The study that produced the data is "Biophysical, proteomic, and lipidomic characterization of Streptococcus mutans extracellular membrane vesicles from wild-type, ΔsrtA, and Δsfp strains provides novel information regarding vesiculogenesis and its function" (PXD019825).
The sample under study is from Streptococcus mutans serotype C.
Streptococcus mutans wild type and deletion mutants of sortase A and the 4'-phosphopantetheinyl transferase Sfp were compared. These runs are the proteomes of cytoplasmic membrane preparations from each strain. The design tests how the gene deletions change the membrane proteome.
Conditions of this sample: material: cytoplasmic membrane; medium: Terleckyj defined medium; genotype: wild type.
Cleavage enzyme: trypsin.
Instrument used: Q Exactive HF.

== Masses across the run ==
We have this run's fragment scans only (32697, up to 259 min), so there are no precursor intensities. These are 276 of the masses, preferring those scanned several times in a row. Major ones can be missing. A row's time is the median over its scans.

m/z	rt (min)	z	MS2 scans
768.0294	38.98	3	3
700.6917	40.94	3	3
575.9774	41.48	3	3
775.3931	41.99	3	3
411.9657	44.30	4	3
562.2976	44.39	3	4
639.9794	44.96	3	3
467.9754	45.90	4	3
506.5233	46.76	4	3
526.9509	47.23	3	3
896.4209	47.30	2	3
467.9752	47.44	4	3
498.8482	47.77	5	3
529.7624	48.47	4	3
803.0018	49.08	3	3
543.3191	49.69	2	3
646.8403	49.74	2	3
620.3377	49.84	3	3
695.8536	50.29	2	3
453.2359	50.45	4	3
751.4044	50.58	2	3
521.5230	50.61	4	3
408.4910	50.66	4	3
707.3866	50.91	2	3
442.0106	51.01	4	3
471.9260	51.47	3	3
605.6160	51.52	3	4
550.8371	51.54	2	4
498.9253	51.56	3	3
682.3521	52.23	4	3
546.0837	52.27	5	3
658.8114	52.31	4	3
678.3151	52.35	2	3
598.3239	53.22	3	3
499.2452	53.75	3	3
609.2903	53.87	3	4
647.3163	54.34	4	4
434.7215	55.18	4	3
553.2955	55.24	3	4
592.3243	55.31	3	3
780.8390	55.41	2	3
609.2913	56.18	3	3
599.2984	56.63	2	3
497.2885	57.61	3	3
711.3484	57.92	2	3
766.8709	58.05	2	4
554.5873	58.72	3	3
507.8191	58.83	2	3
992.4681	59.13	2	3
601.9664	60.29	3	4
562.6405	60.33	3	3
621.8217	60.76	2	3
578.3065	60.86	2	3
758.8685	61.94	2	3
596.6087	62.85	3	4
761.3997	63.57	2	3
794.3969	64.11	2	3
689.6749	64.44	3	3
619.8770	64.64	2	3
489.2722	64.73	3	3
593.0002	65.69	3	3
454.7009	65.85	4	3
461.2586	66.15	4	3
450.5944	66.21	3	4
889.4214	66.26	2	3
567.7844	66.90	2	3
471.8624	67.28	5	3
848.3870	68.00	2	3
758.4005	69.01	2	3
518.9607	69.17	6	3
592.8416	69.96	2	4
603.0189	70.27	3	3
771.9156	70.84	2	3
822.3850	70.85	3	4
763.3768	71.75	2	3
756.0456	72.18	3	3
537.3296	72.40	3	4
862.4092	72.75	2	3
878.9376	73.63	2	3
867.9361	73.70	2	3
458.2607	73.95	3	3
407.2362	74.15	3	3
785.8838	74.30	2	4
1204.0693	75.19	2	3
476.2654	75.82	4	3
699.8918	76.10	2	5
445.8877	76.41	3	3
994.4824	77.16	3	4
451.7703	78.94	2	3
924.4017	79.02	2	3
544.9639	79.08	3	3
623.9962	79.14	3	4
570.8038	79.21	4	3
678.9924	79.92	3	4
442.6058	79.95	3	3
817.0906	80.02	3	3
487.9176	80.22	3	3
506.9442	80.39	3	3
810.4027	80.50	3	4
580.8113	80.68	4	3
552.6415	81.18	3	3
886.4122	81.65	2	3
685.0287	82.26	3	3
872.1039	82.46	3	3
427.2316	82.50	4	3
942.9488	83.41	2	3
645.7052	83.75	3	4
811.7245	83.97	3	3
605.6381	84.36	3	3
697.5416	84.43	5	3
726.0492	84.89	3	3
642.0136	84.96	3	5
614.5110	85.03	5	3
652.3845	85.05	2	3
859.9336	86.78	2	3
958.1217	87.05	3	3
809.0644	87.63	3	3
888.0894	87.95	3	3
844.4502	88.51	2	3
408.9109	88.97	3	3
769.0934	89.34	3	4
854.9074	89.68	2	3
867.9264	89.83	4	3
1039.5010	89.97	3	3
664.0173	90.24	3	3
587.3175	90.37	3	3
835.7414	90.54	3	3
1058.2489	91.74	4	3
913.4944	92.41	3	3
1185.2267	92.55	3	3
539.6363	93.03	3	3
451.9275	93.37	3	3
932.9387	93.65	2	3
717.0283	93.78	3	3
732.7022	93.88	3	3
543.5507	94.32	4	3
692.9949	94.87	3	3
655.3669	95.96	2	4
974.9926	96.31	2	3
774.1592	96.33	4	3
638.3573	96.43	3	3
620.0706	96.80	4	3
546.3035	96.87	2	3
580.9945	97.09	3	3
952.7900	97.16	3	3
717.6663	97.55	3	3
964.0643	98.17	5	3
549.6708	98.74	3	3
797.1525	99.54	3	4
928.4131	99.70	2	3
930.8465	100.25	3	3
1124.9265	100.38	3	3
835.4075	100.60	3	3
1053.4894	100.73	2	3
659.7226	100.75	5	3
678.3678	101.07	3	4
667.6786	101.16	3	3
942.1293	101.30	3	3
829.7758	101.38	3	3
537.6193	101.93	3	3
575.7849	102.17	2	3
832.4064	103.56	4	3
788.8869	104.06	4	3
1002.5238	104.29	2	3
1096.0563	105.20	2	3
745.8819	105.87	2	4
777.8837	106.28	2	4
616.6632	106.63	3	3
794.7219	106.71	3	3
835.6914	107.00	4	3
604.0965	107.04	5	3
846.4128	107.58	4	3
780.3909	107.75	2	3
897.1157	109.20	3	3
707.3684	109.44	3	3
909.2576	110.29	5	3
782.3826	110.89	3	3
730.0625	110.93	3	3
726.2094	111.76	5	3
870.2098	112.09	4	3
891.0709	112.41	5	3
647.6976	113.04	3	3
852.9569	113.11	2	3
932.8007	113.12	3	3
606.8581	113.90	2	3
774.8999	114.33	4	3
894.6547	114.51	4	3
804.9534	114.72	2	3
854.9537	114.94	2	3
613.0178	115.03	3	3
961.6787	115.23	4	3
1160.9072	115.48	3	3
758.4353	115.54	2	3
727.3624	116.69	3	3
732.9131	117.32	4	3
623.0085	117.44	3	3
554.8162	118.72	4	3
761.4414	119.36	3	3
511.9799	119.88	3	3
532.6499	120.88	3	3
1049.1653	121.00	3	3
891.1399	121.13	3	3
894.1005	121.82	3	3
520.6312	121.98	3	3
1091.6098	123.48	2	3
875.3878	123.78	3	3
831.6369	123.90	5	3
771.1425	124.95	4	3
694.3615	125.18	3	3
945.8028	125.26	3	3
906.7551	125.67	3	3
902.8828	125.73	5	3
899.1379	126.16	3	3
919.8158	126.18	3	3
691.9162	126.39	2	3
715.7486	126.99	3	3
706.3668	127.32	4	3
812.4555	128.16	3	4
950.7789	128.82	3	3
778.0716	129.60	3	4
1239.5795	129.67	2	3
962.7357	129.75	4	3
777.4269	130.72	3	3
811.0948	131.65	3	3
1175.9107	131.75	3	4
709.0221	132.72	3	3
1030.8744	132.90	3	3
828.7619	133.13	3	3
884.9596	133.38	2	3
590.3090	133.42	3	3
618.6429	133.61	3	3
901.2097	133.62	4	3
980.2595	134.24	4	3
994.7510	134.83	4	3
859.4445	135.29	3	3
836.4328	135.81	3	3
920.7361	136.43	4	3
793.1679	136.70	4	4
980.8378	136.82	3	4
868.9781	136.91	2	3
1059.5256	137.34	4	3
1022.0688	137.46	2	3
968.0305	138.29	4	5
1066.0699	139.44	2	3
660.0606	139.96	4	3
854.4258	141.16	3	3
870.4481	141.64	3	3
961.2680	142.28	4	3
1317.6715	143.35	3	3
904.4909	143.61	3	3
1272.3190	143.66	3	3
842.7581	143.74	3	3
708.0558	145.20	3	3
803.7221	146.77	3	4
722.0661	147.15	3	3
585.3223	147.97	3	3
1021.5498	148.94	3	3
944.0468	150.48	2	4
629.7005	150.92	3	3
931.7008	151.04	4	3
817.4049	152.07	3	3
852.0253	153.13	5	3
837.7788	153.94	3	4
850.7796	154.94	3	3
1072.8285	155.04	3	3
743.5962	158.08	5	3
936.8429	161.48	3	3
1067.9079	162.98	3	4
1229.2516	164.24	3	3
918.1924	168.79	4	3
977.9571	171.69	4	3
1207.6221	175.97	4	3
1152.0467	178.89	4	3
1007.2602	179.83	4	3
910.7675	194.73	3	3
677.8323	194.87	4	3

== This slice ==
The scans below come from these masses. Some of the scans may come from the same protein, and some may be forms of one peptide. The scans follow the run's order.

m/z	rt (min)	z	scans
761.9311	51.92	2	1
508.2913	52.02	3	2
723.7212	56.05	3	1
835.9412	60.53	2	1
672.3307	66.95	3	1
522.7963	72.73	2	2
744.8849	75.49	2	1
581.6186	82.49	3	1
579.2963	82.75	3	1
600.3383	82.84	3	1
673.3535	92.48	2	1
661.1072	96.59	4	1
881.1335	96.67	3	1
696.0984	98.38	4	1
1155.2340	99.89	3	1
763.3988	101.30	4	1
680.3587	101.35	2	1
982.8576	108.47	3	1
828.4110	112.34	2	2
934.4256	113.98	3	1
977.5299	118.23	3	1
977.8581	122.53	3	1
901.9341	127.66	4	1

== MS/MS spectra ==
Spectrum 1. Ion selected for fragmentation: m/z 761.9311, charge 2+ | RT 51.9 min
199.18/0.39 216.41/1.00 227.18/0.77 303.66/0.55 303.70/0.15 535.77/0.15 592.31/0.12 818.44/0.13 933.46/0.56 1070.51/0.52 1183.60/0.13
Shortlist: {"ILILHDETLAQTR": "90%"}
What each peak is: 818.44 is y7 | 933.46 is y8 | 1070.51 is y9 | 535.77 is y9^2 | 1183.60 is y10 | 592.31 is y10^2 | 227.18 is b2 | 199.18 is a2

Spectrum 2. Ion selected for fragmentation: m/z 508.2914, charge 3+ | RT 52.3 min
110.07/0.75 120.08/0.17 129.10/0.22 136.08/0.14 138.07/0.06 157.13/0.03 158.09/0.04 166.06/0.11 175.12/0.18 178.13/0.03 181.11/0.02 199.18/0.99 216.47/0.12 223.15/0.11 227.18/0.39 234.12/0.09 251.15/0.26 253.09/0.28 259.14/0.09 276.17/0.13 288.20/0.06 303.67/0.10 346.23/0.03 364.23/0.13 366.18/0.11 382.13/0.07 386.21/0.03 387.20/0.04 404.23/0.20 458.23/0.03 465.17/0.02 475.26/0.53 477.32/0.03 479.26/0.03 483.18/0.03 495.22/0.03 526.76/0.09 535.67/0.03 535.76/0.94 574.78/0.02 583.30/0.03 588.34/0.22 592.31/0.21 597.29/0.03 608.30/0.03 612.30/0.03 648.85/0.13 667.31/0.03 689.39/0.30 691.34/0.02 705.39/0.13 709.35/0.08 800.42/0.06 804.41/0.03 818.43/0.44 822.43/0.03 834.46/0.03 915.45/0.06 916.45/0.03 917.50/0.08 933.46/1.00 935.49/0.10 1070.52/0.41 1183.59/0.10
The same neutral mass as scan 1, in a different charge state and at about the same time. Recurring here: scan 1's b2, y7, y8, y9, y9^2, y10 and y10^2.
Shortlist: {"ILILHDETLAQTR": "99%"}
What each peak is: 175.12 is y1 | 276.17 is y2 | 404.23 is y3 | 475.26 is y4 | 588.34 is y5 | 689.39 is y6 | 818.43 is y7 | 933.46 is y8 | 1070.52 is y9 | 535.76 is y9^2 | 1183.59 is y10 | 592.31 is y10^2 | 648.85 is y11^2 | 705.39 is y12^2 | 227.18 is b2 | 834.46 is b7 | 158.09 is y1-17 | 259.14 is y2-17 | 386.21 is y3-18 | 387.20 is y3-17 | 458.23 is y4-17 | 800.42 is y7-18 | 915.45 is y8-18 | 526.76 is y9-18^2 | 583.30 is y10-18^2 | 917.50 is b8-18 | 199.18 is a2 | 223.15 is LH-28 internal | 251.15 is LH internal | 253.09 is HD internal | 364.23 is ILH internal | 366.18 is LHD internal | 382.13 is HDE internal | 477.32 is LILH internal | 479.26 is ILHD internal | 483.18 is HDET internal | 495.22 is LHDE internal | 110.07 is immonium H

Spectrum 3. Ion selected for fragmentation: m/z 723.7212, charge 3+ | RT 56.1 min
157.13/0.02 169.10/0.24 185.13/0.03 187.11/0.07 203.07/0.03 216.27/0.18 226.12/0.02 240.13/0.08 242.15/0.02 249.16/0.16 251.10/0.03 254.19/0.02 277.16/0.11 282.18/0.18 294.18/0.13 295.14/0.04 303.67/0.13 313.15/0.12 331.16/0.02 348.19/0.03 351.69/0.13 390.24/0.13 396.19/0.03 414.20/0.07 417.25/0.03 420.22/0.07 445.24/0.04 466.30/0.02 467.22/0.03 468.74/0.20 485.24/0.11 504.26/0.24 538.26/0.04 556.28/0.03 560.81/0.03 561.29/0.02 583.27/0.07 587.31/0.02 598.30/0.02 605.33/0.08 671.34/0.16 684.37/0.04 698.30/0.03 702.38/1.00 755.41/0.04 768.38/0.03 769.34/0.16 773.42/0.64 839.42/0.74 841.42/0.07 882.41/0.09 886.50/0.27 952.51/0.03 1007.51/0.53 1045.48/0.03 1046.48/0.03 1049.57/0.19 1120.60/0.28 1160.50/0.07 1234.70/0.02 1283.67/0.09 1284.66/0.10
Shortlist: {"AGIEKGDPAPALYLAPSQTAAK": "99%"}
What each peak is: 390.24 is y4 | 605.33 is y6 | 702.38 is y7 | 351.69 is y7^2 | 773.42 is y8 | 886.50 is y9 | 1049.57 is y10 | 242.15 is b3 | 671.34 is b7 | 768.38 is b8 | 839.42 is b9 | 420.22 is b9^2 | 468.74 is b10^2 | 1007.51 is b11 | 504.26 is b11^2 | 1120.60 is b12 | 560.81 is b12^2 | 1283.67 is b13 | 187.11 is y4-17^2 | 587.31 is y6-18 | 684.37 is y7-18 | 755.41 is y8-18 | 157.13 is AL-28 internal | 169.10 is PA internal | 185.13 is AL internal | 240.13 is APA internal | 249.16 is LY-28 internal | 277.16 is LY internal | 282.18 is PAL internal | 295.14 is PSQ-18 internal | 313.15 is PSQ internal | 348.19 is ALY internal | 414.20 is PSQT internal | 445.24 is PALY internal | 485.24 is PSQTA internal | 556.28 is PSQTAA internal | 1284.66 is b13+i

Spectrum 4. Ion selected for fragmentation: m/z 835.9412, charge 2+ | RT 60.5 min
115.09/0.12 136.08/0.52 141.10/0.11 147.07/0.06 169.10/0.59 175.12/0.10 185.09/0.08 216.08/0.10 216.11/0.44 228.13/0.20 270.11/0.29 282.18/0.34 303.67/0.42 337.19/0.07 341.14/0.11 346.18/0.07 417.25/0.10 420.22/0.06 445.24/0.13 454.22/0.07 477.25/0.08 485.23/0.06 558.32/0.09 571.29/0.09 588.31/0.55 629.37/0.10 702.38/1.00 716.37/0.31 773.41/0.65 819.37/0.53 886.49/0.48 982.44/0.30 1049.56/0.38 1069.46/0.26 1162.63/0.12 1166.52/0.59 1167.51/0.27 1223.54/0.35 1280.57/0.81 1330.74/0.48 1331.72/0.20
Compared with scan 3, this peptide measures about 498.27 Da lighter. Shared peaks include that scan's y7, y8, y9 and y10. Shifted by that mass: scan 3's b8 to 270.11 (b3 here), b9 to 341.14 (b4 here).
Shortlist: {"GDPAPALYLAPSQTAAK": "90%"}
What each peak is: 702.38 is y7 | 773.41 is y8 | 886.49 is y9 | 1049.56 is y10 | 1330.74 is y13 | 270.11 is b3 | 341.14 is b4 | 282.18 is PAL internal | 337.19 is PAPA internal | 445.24 is PALY internal | 485.23 is PSQTA internal | 558.32 is PALYL internal | 629.37 is PALYLA internal | 136.08 is immonium Y

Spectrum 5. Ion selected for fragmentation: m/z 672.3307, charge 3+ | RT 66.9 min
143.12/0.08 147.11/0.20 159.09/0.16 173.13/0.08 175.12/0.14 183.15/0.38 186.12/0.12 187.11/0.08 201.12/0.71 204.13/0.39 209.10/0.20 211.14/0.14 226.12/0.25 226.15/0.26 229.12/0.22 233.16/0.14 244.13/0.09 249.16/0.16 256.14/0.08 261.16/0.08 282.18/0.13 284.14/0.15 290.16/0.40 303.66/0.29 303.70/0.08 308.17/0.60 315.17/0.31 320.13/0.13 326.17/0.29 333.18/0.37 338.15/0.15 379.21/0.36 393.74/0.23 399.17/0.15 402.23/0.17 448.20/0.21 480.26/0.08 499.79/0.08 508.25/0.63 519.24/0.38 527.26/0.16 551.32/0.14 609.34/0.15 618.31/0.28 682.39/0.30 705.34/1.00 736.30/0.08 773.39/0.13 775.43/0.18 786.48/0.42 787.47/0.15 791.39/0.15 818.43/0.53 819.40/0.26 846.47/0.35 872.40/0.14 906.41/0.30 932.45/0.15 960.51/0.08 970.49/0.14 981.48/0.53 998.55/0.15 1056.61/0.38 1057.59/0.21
Shortlist: {"GLHAEPWDKYISVADEGK": "99%"}
What each peak is: 147.11 is y1 | 204.13 is y2 | 333.18 is y3 | 448.20 is y4 | 519.24 is y5 | 618.31 is y6 | 705.34 is y7 | 818.43 is y8 | 981.48 is y9 | 308.17 is b3 | 379.21 is b4 | 508.25 is b5 | 791.39 is b7 | 906.41 is b8 | 186.12 is y2-18 | 187.11 is y2-17 | 315.17 is y3-18 | 970.49 is y17-18^2 | 290.16 is b3-18 | 143.12 is a2 | 480.26 is a5 | 173.13 is IS-28 internal | 201.12 is IS internal | 209.10 is HA internal | 244.13 is DK internal | 256.14 is PW-28 internal | 284.14 is PW internal | 320.13 is HAE-18 internal | 338.15 is HAE internal | 399.17 is PWD internal | 527.26 is PWDK internal | 159.09 is immonium W
Likely also present: VEPKPIDIGDYQFGFHDDVKPIASTGKGPTK (5+, m/z 672.15): 229.12 is b2 | 326.17 is b3 | 402.23 is y4 | 551.32 is b5 | 775.43 is y8 | 846.47 is y9 | 1056.61 is y11

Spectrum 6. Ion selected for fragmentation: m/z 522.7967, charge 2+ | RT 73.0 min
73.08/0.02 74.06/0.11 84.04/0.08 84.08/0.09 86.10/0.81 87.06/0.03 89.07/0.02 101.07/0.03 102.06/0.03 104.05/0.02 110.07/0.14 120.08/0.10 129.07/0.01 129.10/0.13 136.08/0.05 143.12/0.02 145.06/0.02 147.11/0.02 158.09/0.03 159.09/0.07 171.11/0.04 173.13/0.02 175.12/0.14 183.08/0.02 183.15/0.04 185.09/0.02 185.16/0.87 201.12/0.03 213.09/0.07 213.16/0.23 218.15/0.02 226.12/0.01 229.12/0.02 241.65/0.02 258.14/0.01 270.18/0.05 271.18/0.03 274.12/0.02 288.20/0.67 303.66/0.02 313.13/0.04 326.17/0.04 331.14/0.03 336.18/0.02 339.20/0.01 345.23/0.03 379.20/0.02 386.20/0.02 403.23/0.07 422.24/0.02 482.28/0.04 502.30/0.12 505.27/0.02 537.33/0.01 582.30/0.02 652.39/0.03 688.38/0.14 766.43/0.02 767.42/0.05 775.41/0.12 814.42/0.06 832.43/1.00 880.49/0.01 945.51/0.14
Shortlist: {"VLGSWVDLR": "99%"}
What each peak is: 175.12 is y1 | 288.20 is y2 | 403.23 is y3 | 502.30 is y4 | 688.38 is y5 | 775.41 is y6 | 832.43 is y7 | 945.51 is y8 | 213.16 is b2 | 270.18 is b3 | 158.09 is y1-17 | 271.18 is y2-17 | 386.20 is y3-17 | 336.18 is y5-17^2 | 379.20 is y6-18^2 | 814.42 is y7-18 | 339.20 is b4-18 | 185.16 is a2 | 143.12 is LG-28 internal | 145.06 is GS internal | 171.11 is LG internal | 201.12 is DL-28 internal | 229.12 is DL internal | 258.14 is LGS internal | 274.12 is SW internal | 331.14 is GSW internal | 86.10 is immonium L/I | 159.09 is immonium W

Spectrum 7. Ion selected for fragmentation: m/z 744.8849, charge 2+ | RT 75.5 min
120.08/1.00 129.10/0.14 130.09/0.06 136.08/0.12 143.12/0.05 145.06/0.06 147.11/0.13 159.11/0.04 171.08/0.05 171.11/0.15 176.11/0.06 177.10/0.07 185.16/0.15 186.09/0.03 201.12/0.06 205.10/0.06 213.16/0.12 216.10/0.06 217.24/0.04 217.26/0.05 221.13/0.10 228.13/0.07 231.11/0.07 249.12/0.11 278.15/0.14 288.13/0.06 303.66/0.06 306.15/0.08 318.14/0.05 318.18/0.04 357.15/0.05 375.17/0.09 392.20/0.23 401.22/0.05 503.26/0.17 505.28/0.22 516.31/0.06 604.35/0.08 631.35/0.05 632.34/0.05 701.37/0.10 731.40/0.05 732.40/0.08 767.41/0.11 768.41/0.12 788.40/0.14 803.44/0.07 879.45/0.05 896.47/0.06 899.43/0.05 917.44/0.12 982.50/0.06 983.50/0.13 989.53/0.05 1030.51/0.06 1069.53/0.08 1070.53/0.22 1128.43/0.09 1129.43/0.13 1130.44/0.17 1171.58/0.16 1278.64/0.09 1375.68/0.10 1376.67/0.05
Shortlist: {"IGFTSSQYVLNMK via the M+1 peak": "98%"}
What each peak is: 147.11 is y1 | 278.15 is y2 | 392.20 is y3 | 505.28 is y4 | 604.35 is y5 | 767.41 is y6 | 982.50 is y8 | 1069.53 is y9 | 171.11 is b2 | 318.18 is b3 | 129.10 is y1-18 | 130.09 is y1-17 | 375.17 is y3-17 | 401.22 is b4-18 | 143.12 is a2 | 288.13 is GFT-18 internal | 306.15 is GFT internal | 120.08 is immonium F | 136.08 is immonium Y | 768.41 is y6+i | 983.50 is y8+i | 1070.53 is y9+i

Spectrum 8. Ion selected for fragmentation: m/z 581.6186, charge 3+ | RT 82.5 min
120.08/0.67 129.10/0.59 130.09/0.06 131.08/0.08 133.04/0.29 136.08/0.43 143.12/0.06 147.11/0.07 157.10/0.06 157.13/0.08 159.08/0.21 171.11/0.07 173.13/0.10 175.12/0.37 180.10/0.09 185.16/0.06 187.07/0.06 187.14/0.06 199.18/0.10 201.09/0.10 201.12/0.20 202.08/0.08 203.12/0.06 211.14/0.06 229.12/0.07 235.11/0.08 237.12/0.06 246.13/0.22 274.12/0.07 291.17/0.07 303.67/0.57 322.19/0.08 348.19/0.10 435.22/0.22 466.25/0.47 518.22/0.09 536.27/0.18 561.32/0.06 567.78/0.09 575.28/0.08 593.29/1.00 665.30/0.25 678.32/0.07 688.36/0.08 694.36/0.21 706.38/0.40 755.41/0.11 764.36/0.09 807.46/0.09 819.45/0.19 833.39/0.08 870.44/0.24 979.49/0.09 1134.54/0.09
Shortlist: {"IM[+15.9949]AGEFVC[+57.0215]LIGTSGSGK": "99%"}
What each peak is: 147.11 is y1 | 291.17 is y3 | 348.19 is y4 | 435.22 is y5 | 536.27 is y6 | 593.29 is y7 | 706.38 is y8 | 819.45 is y9 | 979.49 is y10 | 518.22 is b5 | 665.30 is b6 | 764.36 is b7 | 129.10 is y1-18 | 130.09 is y1-17 | 575.28 is y7-18 | 688.36 is y8-18 | 202.08 is GSG internal | 120.08 is immonium F | 133.04 is immonium C(cam)

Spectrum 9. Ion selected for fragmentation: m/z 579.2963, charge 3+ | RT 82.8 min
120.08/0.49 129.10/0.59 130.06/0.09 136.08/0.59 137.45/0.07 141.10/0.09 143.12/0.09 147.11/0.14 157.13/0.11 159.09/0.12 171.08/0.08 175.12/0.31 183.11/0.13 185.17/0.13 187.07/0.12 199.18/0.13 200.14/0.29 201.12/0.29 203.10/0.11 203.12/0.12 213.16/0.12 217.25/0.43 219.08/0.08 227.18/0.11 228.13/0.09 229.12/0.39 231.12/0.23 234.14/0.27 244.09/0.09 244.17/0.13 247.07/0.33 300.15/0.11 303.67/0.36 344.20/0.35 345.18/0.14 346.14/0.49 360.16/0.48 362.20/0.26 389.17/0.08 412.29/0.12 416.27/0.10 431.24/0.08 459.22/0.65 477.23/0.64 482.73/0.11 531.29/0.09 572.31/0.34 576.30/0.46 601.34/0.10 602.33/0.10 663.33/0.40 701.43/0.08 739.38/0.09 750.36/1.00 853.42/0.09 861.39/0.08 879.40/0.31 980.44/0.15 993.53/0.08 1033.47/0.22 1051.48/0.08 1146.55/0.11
Shortlist: {"IDMVILATESSVDQSK": "99%"}
What each peak is: 147.11 is y1 | 234.14 is y2 | 362.20 is y3 | 477.23 is y4 | 576.30 is y5 | 663.33 is y6 | 750.36 is y7 | 879.40 is y8 | 980.44 is y9 | 1051.48 is y10 | 229.12 is b2 | 360.16 is b3 | 459.22 is b4 | 572.31 is b5 | 129.10 is y1-18 | 344.20 is y3-18 | 345.18 is y3-17 | 861.39 is y8-18 | 1033.47 is y10-18 | 1146.55 is y11-18 | 201.12 is a2 | 185.17 is VI-28 internal | 199.18 is IL-28 internal | 203.12 is MV-28 internal | 213.16 is VI internal | 219.08 is DM-28 internal | 227.18 is IL internal | 231.12 is MV internal | 244.09 is DQ internal | 247.07 is DM internal | 346.14 is DMV internal

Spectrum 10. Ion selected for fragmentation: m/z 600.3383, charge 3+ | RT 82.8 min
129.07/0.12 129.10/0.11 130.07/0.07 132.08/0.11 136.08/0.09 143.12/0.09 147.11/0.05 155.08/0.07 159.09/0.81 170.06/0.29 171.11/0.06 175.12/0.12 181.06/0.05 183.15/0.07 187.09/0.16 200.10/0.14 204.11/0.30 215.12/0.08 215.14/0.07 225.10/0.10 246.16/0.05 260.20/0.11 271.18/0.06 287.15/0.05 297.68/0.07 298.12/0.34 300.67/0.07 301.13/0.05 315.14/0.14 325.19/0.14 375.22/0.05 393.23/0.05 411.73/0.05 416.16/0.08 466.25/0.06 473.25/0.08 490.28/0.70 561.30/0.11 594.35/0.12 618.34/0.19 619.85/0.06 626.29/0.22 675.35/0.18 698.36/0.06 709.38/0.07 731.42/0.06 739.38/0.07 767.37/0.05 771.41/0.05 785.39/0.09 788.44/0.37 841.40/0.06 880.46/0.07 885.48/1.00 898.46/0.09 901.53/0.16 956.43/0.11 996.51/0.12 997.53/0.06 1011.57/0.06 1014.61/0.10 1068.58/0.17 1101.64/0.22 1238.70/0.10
Shortlist: {"AGAVYVHSLLGIQPFAR": "99%"}
What each peak is: 175.12 is y1 | 246.16 is y2 | 393.23 is y3 | 490.28 is y4 | 618.34 is y5 | 731.42 is y6 | 788.44 is y7 | 901.53 is y8 | 1014.61 is y9 | 1101.64 is y10 | 1238.70 is y11 | 619.85 is y11^2 | 129.07 is b2 | 200.10 is b3 | 561.30 is b6 | 698.36 is b7 | 785.39 is b8 | 1011.57 is b10 | 1068.58 is b11 | 473.25 is y4-17 | 771.41 is y7-17 | 880.46 is b9-18 | 136.08 is immonium Y

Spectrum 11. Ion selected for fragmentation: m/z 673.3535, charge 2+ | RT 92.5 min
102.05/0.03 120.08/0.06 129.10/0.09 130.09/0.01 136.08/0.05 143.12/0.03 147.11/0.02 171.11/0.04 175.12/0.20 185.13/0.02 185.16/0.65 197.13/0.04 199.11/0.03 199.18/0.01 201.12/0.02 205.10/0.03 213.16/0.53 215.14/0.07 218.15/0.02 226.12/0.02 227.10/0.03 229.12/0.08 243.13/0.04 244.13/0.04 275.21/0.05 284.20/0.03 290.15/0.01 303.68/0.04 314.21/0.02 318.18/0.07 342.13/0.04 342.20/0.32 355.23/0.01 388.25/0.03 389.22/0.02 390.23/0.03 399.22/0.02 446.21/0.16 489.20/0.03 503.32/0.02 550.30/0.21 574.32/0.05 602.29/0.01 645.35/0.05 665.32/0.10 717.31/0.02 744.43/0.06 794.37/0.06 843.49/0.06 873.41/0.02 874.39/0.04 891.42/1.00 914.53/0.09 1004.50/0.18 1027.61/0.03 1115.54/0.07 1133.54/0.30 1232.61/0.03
Shortlist: {"LVELPEDFLDR": "99%"}
What each peak is: 175.12 is y1 | 290.15 is y2 | 550.30 is y4 | 665.32 is y5 | 794.37 is y6 | 891.42 is y7 | 446.21 is y7^2 | 1004.50 is y8 | 1133.54 is y9 | 1232.61 is y10 | 213.16 is b2 | 342.20 is b3 | 873.41 is y7-18 | 874.39 is y7-17 | 1115.54 is y9-18 | 185.16 is a2 | 314.21 is a3 | 199.11 is PE-28 internal | 201.12 is VE-28 internal | 215.14 is EL-28 internal | 227.10 is PE internal | 229.12 is VE internal | 243.13 is EL internal | 489.20 is PEDF internal | 717.31 is PEDFLD internal | 102.05 is immonium E | 120.08 is immonium F
Likely also present: FGIIAVVAGEGLAK (2+, m/z 672.90): 147.11 is y1 | 205.10 is b2 | 218.15 is y2 | 318.18 is b3 | 388.25 is y4 | 574.32 is y6 | 645.35 is y7 | 744.43 is y8 | 843.49 is y9 | 914.53 is y10 | 1027.61 is y11

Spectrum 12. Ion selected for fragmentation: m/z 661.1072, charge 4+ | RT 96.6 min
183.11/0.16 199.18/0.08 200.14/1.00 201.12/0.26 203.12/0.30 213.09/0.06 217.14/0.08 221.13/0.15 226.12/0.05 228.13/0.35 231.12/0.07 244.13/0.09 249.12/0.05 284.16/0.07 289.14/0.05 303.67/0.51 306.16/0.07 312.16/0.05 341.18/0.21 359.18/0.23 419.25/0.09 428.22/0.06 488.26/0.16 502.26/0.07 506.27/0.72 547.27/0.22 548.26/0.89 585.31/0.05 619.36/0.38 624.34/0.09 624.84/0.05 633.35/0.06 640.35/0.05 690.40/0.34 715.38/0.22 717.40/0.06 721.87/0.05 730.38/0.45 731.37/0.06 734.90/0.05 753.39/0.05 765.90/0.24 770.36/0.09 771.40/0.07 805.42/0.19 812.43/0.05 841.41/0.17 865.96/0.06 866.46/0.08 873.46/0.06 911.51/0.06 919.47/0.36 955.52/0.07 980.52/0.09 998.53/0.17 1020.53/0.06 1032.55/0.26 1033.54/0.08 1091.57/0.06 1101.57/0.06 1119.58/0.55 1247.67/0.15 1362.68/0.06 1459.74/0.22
Shortlist: {"NIMLKDPVSIAPDKSLNDAISLMR": "99%"}
What each peak is: 306.16 is y2 | 419.25 is y3 | 506.27 is y4 | 619.36 is y5 | 690.40 is y6 | 805.42 is y7 | 919.47 is y8 | 1032.55 is y9 | 1119.58 is y10 | 1247.67 is y11 | 624.34 is y11^2 | 1459.74 is y13 | 730.38 is y13^2 | 765.90 is y14^2 | 865.96 is y16^2 | 228.13 is b2 | 359.18 is b3 | 715.38 is b6 | 812.43 is b7 | 911.51 is b8 | 998.53 is b9 | 640.35 is b12^2 | 289.14 is y2-17 | 1101.57 is y10-18 | 721.87 is y13-17^2 | 955.52 is y18-17^2 | 980.52 is b9-18 | 200.14 is a2 | 183.11 is SI-18 internal | 201.12 is SI internal | 213.09 is DP internal | 244.13 is KD internal | 284.16 is PVS internal | 312.16 is DPV internal | 341.18 is KDP internal | 428.22 is PDKS internal | 488.26 is MLKD internal | 866.46 is y16^2+i

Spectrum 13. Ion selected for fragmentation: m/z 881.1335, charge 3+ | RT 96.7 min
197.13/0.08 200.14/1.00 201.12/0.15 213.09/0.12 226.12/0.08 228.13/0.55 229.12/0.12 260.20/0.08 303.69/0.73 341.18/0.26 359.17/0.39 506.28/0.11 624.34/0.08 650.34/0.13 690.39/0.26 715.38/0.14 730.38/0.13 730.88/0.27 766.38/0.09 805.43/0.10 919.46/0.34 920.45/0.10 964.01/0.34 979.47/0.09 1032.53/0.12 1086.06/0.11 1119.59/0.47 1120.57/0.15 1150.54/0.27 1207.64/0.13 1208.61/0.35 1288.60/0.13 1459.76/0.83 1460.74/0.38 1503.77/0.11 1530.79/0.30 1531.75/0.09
Same neutral mass as scan 12, at another charge and at about the same time. The peaks in common include scan 12's y6, y7, y8, y9, y10, y11^2, y13 and y13^2.
Shortlist: {"NIMLKDPVSIAPDKSLNDAISLMR": "90%"}
What each peak is: 506.28 is y4 | 690.39 is y6 | 805.43 is y7 | 919.46 is y8 | 1032.53 is y9 | 1119.59 is y10 | 624.34 is y11^2 | 1459.76 is y13 | 730.38 is y13^2 | 1530.79 is y14 | 964.01 is y18^2 | 1207.64 is y22^2 | 228.13 is b2 | 359.17 is b3 | 715.38 is b6 | 200.14 is a2 | 197.13 is PV internal | 201.12 is SI internal | 213.09 is DP internal | 341.18 is KDP internal

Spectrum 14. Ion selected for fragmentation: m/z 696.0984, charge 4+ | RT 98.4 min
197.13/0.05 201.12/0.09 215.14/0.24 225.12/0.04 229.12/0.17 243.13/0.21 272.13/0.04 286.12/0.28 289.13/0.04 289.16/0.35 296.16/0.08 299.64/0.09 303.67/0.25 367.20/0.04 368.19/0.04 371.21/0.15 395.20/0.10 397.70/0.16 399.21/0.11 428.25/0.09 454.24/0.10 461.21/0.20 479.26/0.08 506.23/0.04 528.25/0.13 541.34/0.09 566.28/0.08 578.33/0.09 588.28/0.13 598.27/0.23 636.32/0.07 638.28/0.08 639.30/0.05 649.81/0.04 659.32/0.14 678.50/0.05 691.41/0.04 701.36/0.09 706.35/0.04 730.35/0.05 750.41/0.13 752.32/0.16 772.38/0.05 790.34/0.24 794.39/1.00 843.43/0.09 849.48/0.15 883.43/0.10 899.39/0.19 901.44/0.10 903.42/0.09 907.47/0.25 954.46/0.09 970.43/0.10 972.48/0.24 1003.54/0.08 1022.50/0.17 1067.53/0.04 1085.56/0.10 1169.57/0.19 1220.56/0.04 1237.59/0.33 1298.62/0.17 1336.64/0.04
Shortlist: {"ELAAC[+57.0215]KIDAIPGMIEFDIPVHGDNR": "99%"}
What each peak is: 289.16 is y2 | 461.21 is y4 | 598.27 is y5 | 299.64 is y5^2 | 794.39 is y7 | 397.70 is y7^2 | 907.47 is y8 | 454.24 is y8^2 | 1022.50 is y9 | 1169.57 is y10 | 1298.62 is y11 | 649.81 is y11^2 | 706.35 is y12^2 | 566.28 is y15^3 | 243.13 is b2 | 901.44 is b8 | 972.48 is b9 | 1085.56 is b10 | 225.12 is b2-18 | 296.16 is b3-18 | 367.20 is b4-18 | 883.43 is b8-18 | 954.46 is b9-18 | 215.14 is a2 | 197.13 is PV internal | 201.12 is ID-28 internal | 229.12 is ID internal | 286.12 is PGM internal | 289.13 is C[+57.0215]K internal | 399.21 is IPGM internal | 428.25 is KIDA internal | 506.23 is PVHGD internal | 528.25 is PGMIE internal

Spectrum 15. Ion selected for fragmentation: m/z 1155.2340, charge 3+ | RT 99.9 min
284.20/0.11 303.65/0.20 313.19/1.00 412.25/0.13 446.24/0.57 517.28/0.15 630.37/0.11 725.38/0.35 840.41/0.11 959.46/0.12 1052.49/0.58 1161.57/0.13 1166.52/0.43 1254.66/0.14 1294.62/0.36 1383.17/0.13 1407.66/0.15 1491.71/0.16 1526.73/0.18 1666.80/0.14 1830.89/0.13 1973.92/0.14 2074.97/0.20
Shortlist: unknown

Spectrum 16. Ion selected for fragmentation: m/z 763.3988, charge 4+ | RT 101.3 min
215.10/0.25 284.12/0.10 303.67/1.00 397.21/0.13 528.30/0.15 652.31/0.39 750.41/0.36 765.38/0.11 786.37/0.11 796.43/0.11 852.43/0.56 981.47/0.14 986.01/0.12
Shortlist: {"VDSLLVTDKDNKLLGMIDVESLNNNYK": "90%"}
What each peak is: 652.31 is y5 | 765.38 is y6 | 852.43 is y7 | 981.47 is y8 | 215.10 is b2 | 528.30 is b5 | 986.01 is b18^2 | 284.12 is b3-18 | 397.21 is b4-18

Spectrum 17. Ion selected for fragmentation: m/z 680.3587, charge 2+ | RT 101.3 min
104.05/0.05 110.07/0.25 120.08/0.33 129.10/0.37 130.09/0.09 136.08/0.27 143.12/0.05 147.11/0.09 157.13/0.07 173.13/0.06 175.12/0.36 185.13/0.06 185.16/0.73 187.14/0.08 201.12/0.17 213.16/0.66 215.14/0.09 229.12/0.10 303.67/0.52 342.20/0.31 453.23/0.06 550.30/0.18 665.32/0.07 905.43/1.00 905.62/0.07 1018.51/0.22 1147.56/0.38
Compared with scan 11, the neutral mass is about 14.01 Da heavier. Recurring here: scan 11's b2, b3, y1, y4 and y5. Shifted by that mass, divided by the ion's charge: that scan's y7 to 905.43, y7^2 to 453.23, y8 to 1018.51, y9 to 1147.56.
Shortlist: {"LVELPE[+14.0157]DFLDR": "85%", "none of these": "15%"}
What each peak is: 175.12 is y1 | 550.30 is y4 | 665.32 is y5 | 905.43 is y7 | 453.23 is y7^2 | 1018.51 is y8 | 1147.56 is y9 | 213.16 is b2 | 342.20 is b3 | 185.16 is a2 | 201.12 is VE-28 internal | 229.12 is VE internal | 120.08 is immonium F

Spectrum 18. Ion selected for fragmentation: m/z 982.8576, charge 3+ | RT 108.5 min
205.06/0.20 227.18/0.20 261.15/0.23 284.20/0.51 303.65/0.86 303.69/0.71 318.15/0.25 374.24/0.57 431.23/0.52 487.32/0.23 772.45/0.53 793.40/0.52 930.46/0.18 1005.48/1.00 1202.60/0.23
Shortlist: {"LLGM[+15.9949]IDVESLNNNYKQNLVVADILNK": "90%"}
What each peak is: 261.15 is y2 | 374.24 is y3 | 487.32 is y4 | 772.45 is y7 | 227.18 is b2 | 284.20 is b3 | 431.23 is b4 | 205.06 is GM[+15.9949] internal | 318.15 is LGM[+15.9949] internal

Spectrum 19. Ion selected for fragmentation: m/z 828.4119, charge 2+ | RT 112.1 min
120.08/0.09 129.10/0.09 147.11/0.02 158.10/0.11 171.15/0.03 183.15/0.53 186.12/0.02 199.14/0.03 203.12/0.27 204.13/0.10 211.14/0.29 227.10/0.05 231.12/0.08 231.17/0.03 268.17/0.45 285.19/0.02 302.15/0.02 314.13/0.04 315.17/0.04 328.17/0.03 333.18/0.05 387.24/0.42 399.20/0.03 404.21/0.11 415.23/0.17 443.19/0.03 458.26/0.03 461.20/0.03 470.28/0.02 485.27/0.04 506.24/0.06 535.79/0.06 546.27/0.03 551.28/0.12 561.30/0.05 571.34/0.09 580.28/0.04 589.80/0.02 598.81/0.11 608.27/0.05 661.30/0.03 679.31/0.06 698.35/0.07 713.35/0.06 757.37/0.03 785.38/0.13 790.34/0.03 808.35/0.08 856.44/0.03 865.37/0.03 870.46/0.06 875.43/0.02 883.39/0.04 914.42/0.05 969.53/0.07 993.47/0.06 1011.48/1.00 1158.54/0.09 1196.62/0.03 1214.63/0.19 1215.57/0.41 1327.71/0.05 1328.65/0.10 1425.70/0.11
Shortlist: {"MVPLGFPESFFAEGK": "99%"}
What each peak is: 147.11 is y1 | 204.13 is y2 | 333.18 is y3 | 404.21 is y4 | 551.28 is y5 | 698.35 is y6 | 785.38 is y7 | 914.42 is y8 | 1011.48 is y9 | 506.24 is y9^2 | 1158.54 is y10 | 1215.57 is y11 | 1328.65 is y12 | 1425.70 is y13 | 713.35 is y13^2 | 231.12 is b2 | 328.17 is b3 | 129.10 is y1-18 | 186.12 is y2-18 | 315.17 is y3-18 | 993.47 is y9-18 | 203.12 is a2 | 183.15 is PL-28 internal | 211.14 is PL internal | 227.10 is PE internal | 268.17 is PLG internal | 302.15 is GFP internal | 314.13 is PES internal | 415.23 is PLGF internal | 461.20 is FPES internal | 608.27 is PESFF internal | 679.31 is PESFFA internal | 120.08 is immonium F

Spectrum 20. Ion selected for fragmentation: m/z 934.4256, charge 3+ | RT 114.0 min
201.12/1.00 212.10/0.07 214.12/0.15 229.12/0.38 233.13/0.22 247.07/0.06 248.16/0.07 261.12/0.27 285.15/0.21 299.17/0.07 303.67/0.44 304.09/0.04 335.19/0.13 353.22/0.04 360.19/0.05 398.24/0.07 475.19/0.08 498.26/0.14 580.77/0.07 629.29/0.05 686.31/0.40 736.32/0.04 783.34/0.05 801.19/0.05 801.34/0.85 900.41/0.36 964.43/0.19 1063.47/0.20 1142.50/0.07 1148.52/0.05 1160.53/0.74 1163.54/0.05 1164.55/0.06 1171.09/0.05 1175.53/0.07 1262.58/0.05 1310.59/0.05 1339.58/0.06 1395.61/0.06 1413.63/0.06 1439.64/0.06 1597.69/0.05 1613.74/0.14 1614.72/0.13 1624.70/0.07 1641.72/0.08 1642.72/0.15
Shortlist: {"DIMDFWRPNYTTTPYVN[+0.9840]GMYSTK": "99%"}
What each peak is: 248.16 is y2 | 335.19 is y3 | 498.26 is y4 | 629.29 is y5 | 686.31 is y6 | 801.34 is y7 | 900.41 is y8 | 1063.47 is y9 | 1160.53 is y10 | 580.77 is y10^2 | 229.12 is b2 | 475.19 is b4 | 964.43 is b7 | 1175.53 is b9 | 1439.64 is b11 | 1641.72 is b13 | 783.34 is y7-18 | 1624.70 is b13-17 | 201.12 is a2 | 1613.74 is a13 | 212.10 is PN internal | 233.13 is PY-28 internal | 247.07 is MD internal | 261.12 is PY internal | 304.09 is N[+0.9840]GM internal | 360.19 is PYV internal | 1642.72 is b13+i

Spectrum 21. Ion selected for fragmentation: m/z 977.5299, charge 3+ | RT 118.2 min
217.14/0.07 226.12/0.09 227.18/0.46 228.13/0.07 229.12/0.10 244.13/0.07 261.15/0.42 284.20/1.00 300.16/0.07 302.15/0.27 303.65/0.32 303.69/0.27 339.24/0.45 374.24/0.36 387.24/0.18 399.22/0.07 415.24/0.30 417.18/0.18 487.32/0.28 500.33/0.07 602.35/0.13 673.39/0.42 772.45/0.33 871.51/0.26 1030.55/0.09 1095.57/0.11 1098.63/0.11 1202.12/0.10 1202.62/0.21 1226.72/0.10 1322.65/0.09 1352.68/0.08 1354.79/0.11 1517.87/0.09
Relative to scan 18, this peptide measures about 15.98 Da lighter. Shared peaks include that scan's b2, b3, y2, y3, y4 and y7.
Shortlist: {"LLGMIDVESLNNNYKQNLVVADILNK": "99%"}
What each peak is: 261.15 is y2 | 374.24 is y3 | 487.32 is y4 | 602.35 is y5 | 673.39 is y6 | 772.45 is y7 | 871.51 is y8 | 1098.63 is y10 | 1226.72 is y11 | 1354.79 is y12 | 1517.87 is y13 | 1202.12 is y21^2 | 1352.68 is y24^2 | 227.18 is b2 | 284.20 is b3 | 415.24 is b4 | 1030.55 is b18^2 | 244.13 is y2-17 | 387.24 is a4 | 228.13 is LN internal | 229.12 is ID internal | 300.16 is ADI internal | 302.15 is LGM internal | 399.22 is VADI internal | 417.18 is GMID internal | 1202.62 is y21^2+i

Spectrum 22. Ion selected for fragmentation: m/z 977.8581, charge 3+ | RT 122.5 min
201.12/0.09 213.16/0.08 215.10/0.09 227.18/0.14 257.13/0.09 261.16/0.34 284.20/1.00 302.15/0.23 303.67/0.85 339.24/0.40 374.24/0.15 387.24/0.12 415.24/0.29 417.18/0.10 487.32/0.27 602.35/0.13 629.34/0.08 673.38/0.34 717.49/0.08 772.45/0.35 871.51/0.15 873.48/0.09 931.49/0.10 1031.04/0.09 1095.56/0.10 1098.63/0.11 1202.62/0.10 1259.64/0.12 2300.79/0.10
Against scan 21, this peptide measures about 0.98 Da heavier. The peaks in common include that scan's y2, y3, y4, y5, y6, y7, y8 and y10. Moved by the same mass, divided by the ion's charge: that scan's b18^2 to 1031.04, y21^2 to 1202.62.
Shortlist: {"LLGMIDVESLN[+0.9840]NNYKQNLVVADILNK": "65%", "LLGMIDVESLNNN[+0.9840]YKQNLVVADILNK": "10%", "LLGMIDVESLNN[+0.9840]NYKQNLVVADILNK": "10%", "LLGMIDVESLNNNYKQN[+0.9840]LVVADILNK": "5%"}
The site of the modification is ambiguous.
What each peak is for the leading candidate: 261.16 is y2 | 374.24 is y3 | 487.32 is y4 | 602.35 is y5 | 673.38 is y6 | 772.45 is y7 | 871.51 is y8 | 1098.63 is y10 | 873.48 is y15^2 | 1095.56 is y19^2 | 1202.62 is y21^2 | 227.18 is b2 | 284.20 is b3 | 415.24 is b4 | 1031.04 is b18^2 | 387.24 is a4 | 201.12 is SL internal | 213.16 is LV internal | 215.10 is DV internal | 302.15 is LGM internal | 417.18 is GMID internal

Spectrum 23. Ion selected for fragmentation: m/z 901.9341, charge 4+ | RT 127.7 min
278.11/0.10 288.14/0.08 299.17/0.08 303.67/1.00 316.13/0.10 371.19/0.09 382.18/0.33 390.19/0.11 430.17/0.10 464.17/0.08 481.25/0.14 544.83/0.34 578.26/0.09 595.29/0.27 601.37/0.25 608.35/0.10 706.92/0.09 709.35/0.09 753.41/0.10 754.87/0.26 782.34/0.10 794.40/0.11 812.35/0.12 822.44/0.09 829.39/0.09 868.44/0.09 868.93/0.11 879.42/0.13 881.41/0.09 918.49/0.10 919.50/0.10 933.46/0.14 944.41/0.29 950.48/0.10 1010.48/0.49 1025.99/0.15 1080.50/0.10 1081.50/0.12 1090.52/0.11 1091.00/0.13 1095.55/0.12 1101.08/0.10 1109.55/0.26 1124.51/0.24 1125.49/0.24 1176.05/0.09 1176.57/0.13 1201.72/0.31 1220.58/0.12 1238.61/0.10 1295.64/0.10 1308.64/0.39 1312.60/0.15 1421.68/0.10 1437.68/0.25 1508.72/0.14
Shortlist: {"YAFVNYADPTLGIEWENLAEAQVSEADKNHPL": "99%"}
What each peak is: 608.35 is y5 | 794.40 is y7 | 1010.48 is y9 | 1109.55 is y10 | 1308.64 is y12 | 1437.68 is y13 | 1508.72 is y14 | 754.87 is y14^2 | 868.44 is y16^2 | 1025.99 is y18^2 | 1090.52 is y19^2 | 382.18 is b3 | 481.25 is b4 | 595.29 is b5 | 829.39 is b7 | 944.41 is b8 | 1312.60 is b12 | 1220.58 is y11-17 | 1081.50 is y19-18^2 | 578.26 is b5-17 | 812.35 is b7-17 | 1124.51 is b10-18 | 1125.49 is b10-17 | 278.11 is NY internal | 299.17 is NLA internal | 316.13 is EW internal | 430.17 is WEN internal | 464.17 is NYAD internal

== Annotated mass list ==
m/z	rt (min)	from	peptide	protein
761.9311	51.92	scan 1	ILILHDETLAQTR	Hydroxymethylglutaryl-CoA synthase (A0AAX1K430)
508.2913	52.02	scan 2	ILILHDETLAQTR	Hydroxymethylglutaryl-CoA synthase (A0AAX1K430)
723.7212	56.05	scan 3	AGIEKGDPAPALYLAPSQTAAK	birA
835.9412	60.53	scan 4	GDPAPALYLAPSQTAAK	birA
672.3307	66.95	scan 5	GLHAEPWDKYISVADEGK	rmlC
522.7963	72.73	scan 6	VLGSWVDLR	rmlC
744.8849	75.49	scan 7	IGFTSSQYVLNMK via the M+1 peak	Hydroxymethylglutaryl-CoA synthase (A0AAX1K430)
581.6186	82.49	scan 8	IM[+15.9949]AGEFVC[+57.0215]LIGTSGSGK	Quaternary amine transport ATP-binding protein (A0AAX1K1G4)
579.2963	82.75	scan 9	IDMVILATESSVDQSK	Hydroxymethylglutaryl-CoA synthase (A0AAX1K430)
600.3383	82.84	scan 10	AGAVYVHSLLGIQPFAR	Hydroxymethylglutaryl-CoA synthase (A0AAX1K430)
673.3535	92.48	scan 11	LVELPEDFLDR	Quaternary amine transport ATP-binding protein (A0AAX1K1G4)
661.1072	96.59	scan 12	NIMLKDPVSIAPDKSLNDAISLMR	Quaternary amine transport ATP-binding protein (A0AAX1K1G4)
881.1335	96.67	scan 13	NIMLKDPVSIAPDKSLNDAISLMR	Quaternary amine transport ATP-binding protein (A0AAX1K1G4)
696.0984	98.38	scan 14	ELAAC[+57.0215]KIDAIPGMIEFDIPVHGDNR	rmlC
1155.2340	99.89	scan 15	unknown	-
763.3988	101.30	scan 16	VDSLLVTDKDNKLLGMIDVESLNNNYK	Quaternary amine transport ATP-binding protein (A0AAX1K1G4)
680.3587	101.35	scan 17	LVELPE[+14.0157]DFLDR	Quaternary amine transport ATP-binding protein (A0AAX1K1G4)
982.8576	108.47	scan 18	LLGM[+15.9949]IDVESLNNNYKQNLVVADILNK	Quaternary amine transport ATP-binding protein (A0AAX1K1G4)
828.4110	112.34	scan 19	MVPLGFPESFFAEGK	rmlC
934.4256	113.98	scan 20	DIMDFWRPNYTTTPYVN[+0.9840]GMYSTK	Hydroxymethylglutaryl-CoA synthase (A0AAX1K430)
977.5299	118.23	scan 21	LLGMIDVESLNNNYKQNLVVADILNK	Quaternary amine transport ATP-binding protein (A0AAX1K1G4)
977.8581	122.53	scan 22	LLGMIDVESLN[+0.9840]NNYKQNLVVADILNK (site uncertain)	Quaternary amine transport ATP-binding protein (A0AAX1K1G4)
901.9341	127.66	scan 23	YAFVNYADPTLGIEWENLAEAQVSEADKNHPL	rmlC

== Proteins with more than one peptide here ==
- Scans 1, 2, 7, 9, 10 and 20: 5 peptides of Hydroxymethylglutaryl-CoA synthase (IGS65_003480, A0AAX1K430). These scans cover residues 8-20, 71-103 and 168-203 of its 391 residues.
- Scans 3 and 4: 2 peptides of Bifunctional ligase/repressor BirA (birA, Q8DT18). These scans cover residues 92-113 of its 311 residues.
- Scans 5, 6, 14, 19 and 23: 5 peptides of dTDP-4-keto-L-rhamnose reductase (rmlC, P95779). These scans cover residues 10-34, 46-60, 75-101 and 155-186 of its 198 residues.
- Scans 8, 11, 12, 13, 16, 17, 18, 21 and 22: 5 peptides of Quaternary amine transport ATP-binding protein (IGS65_007385, A0AAX1K1G4). These scans cover residues 29-45, 125-135, 257-280 and 284-321 of its 383 residues.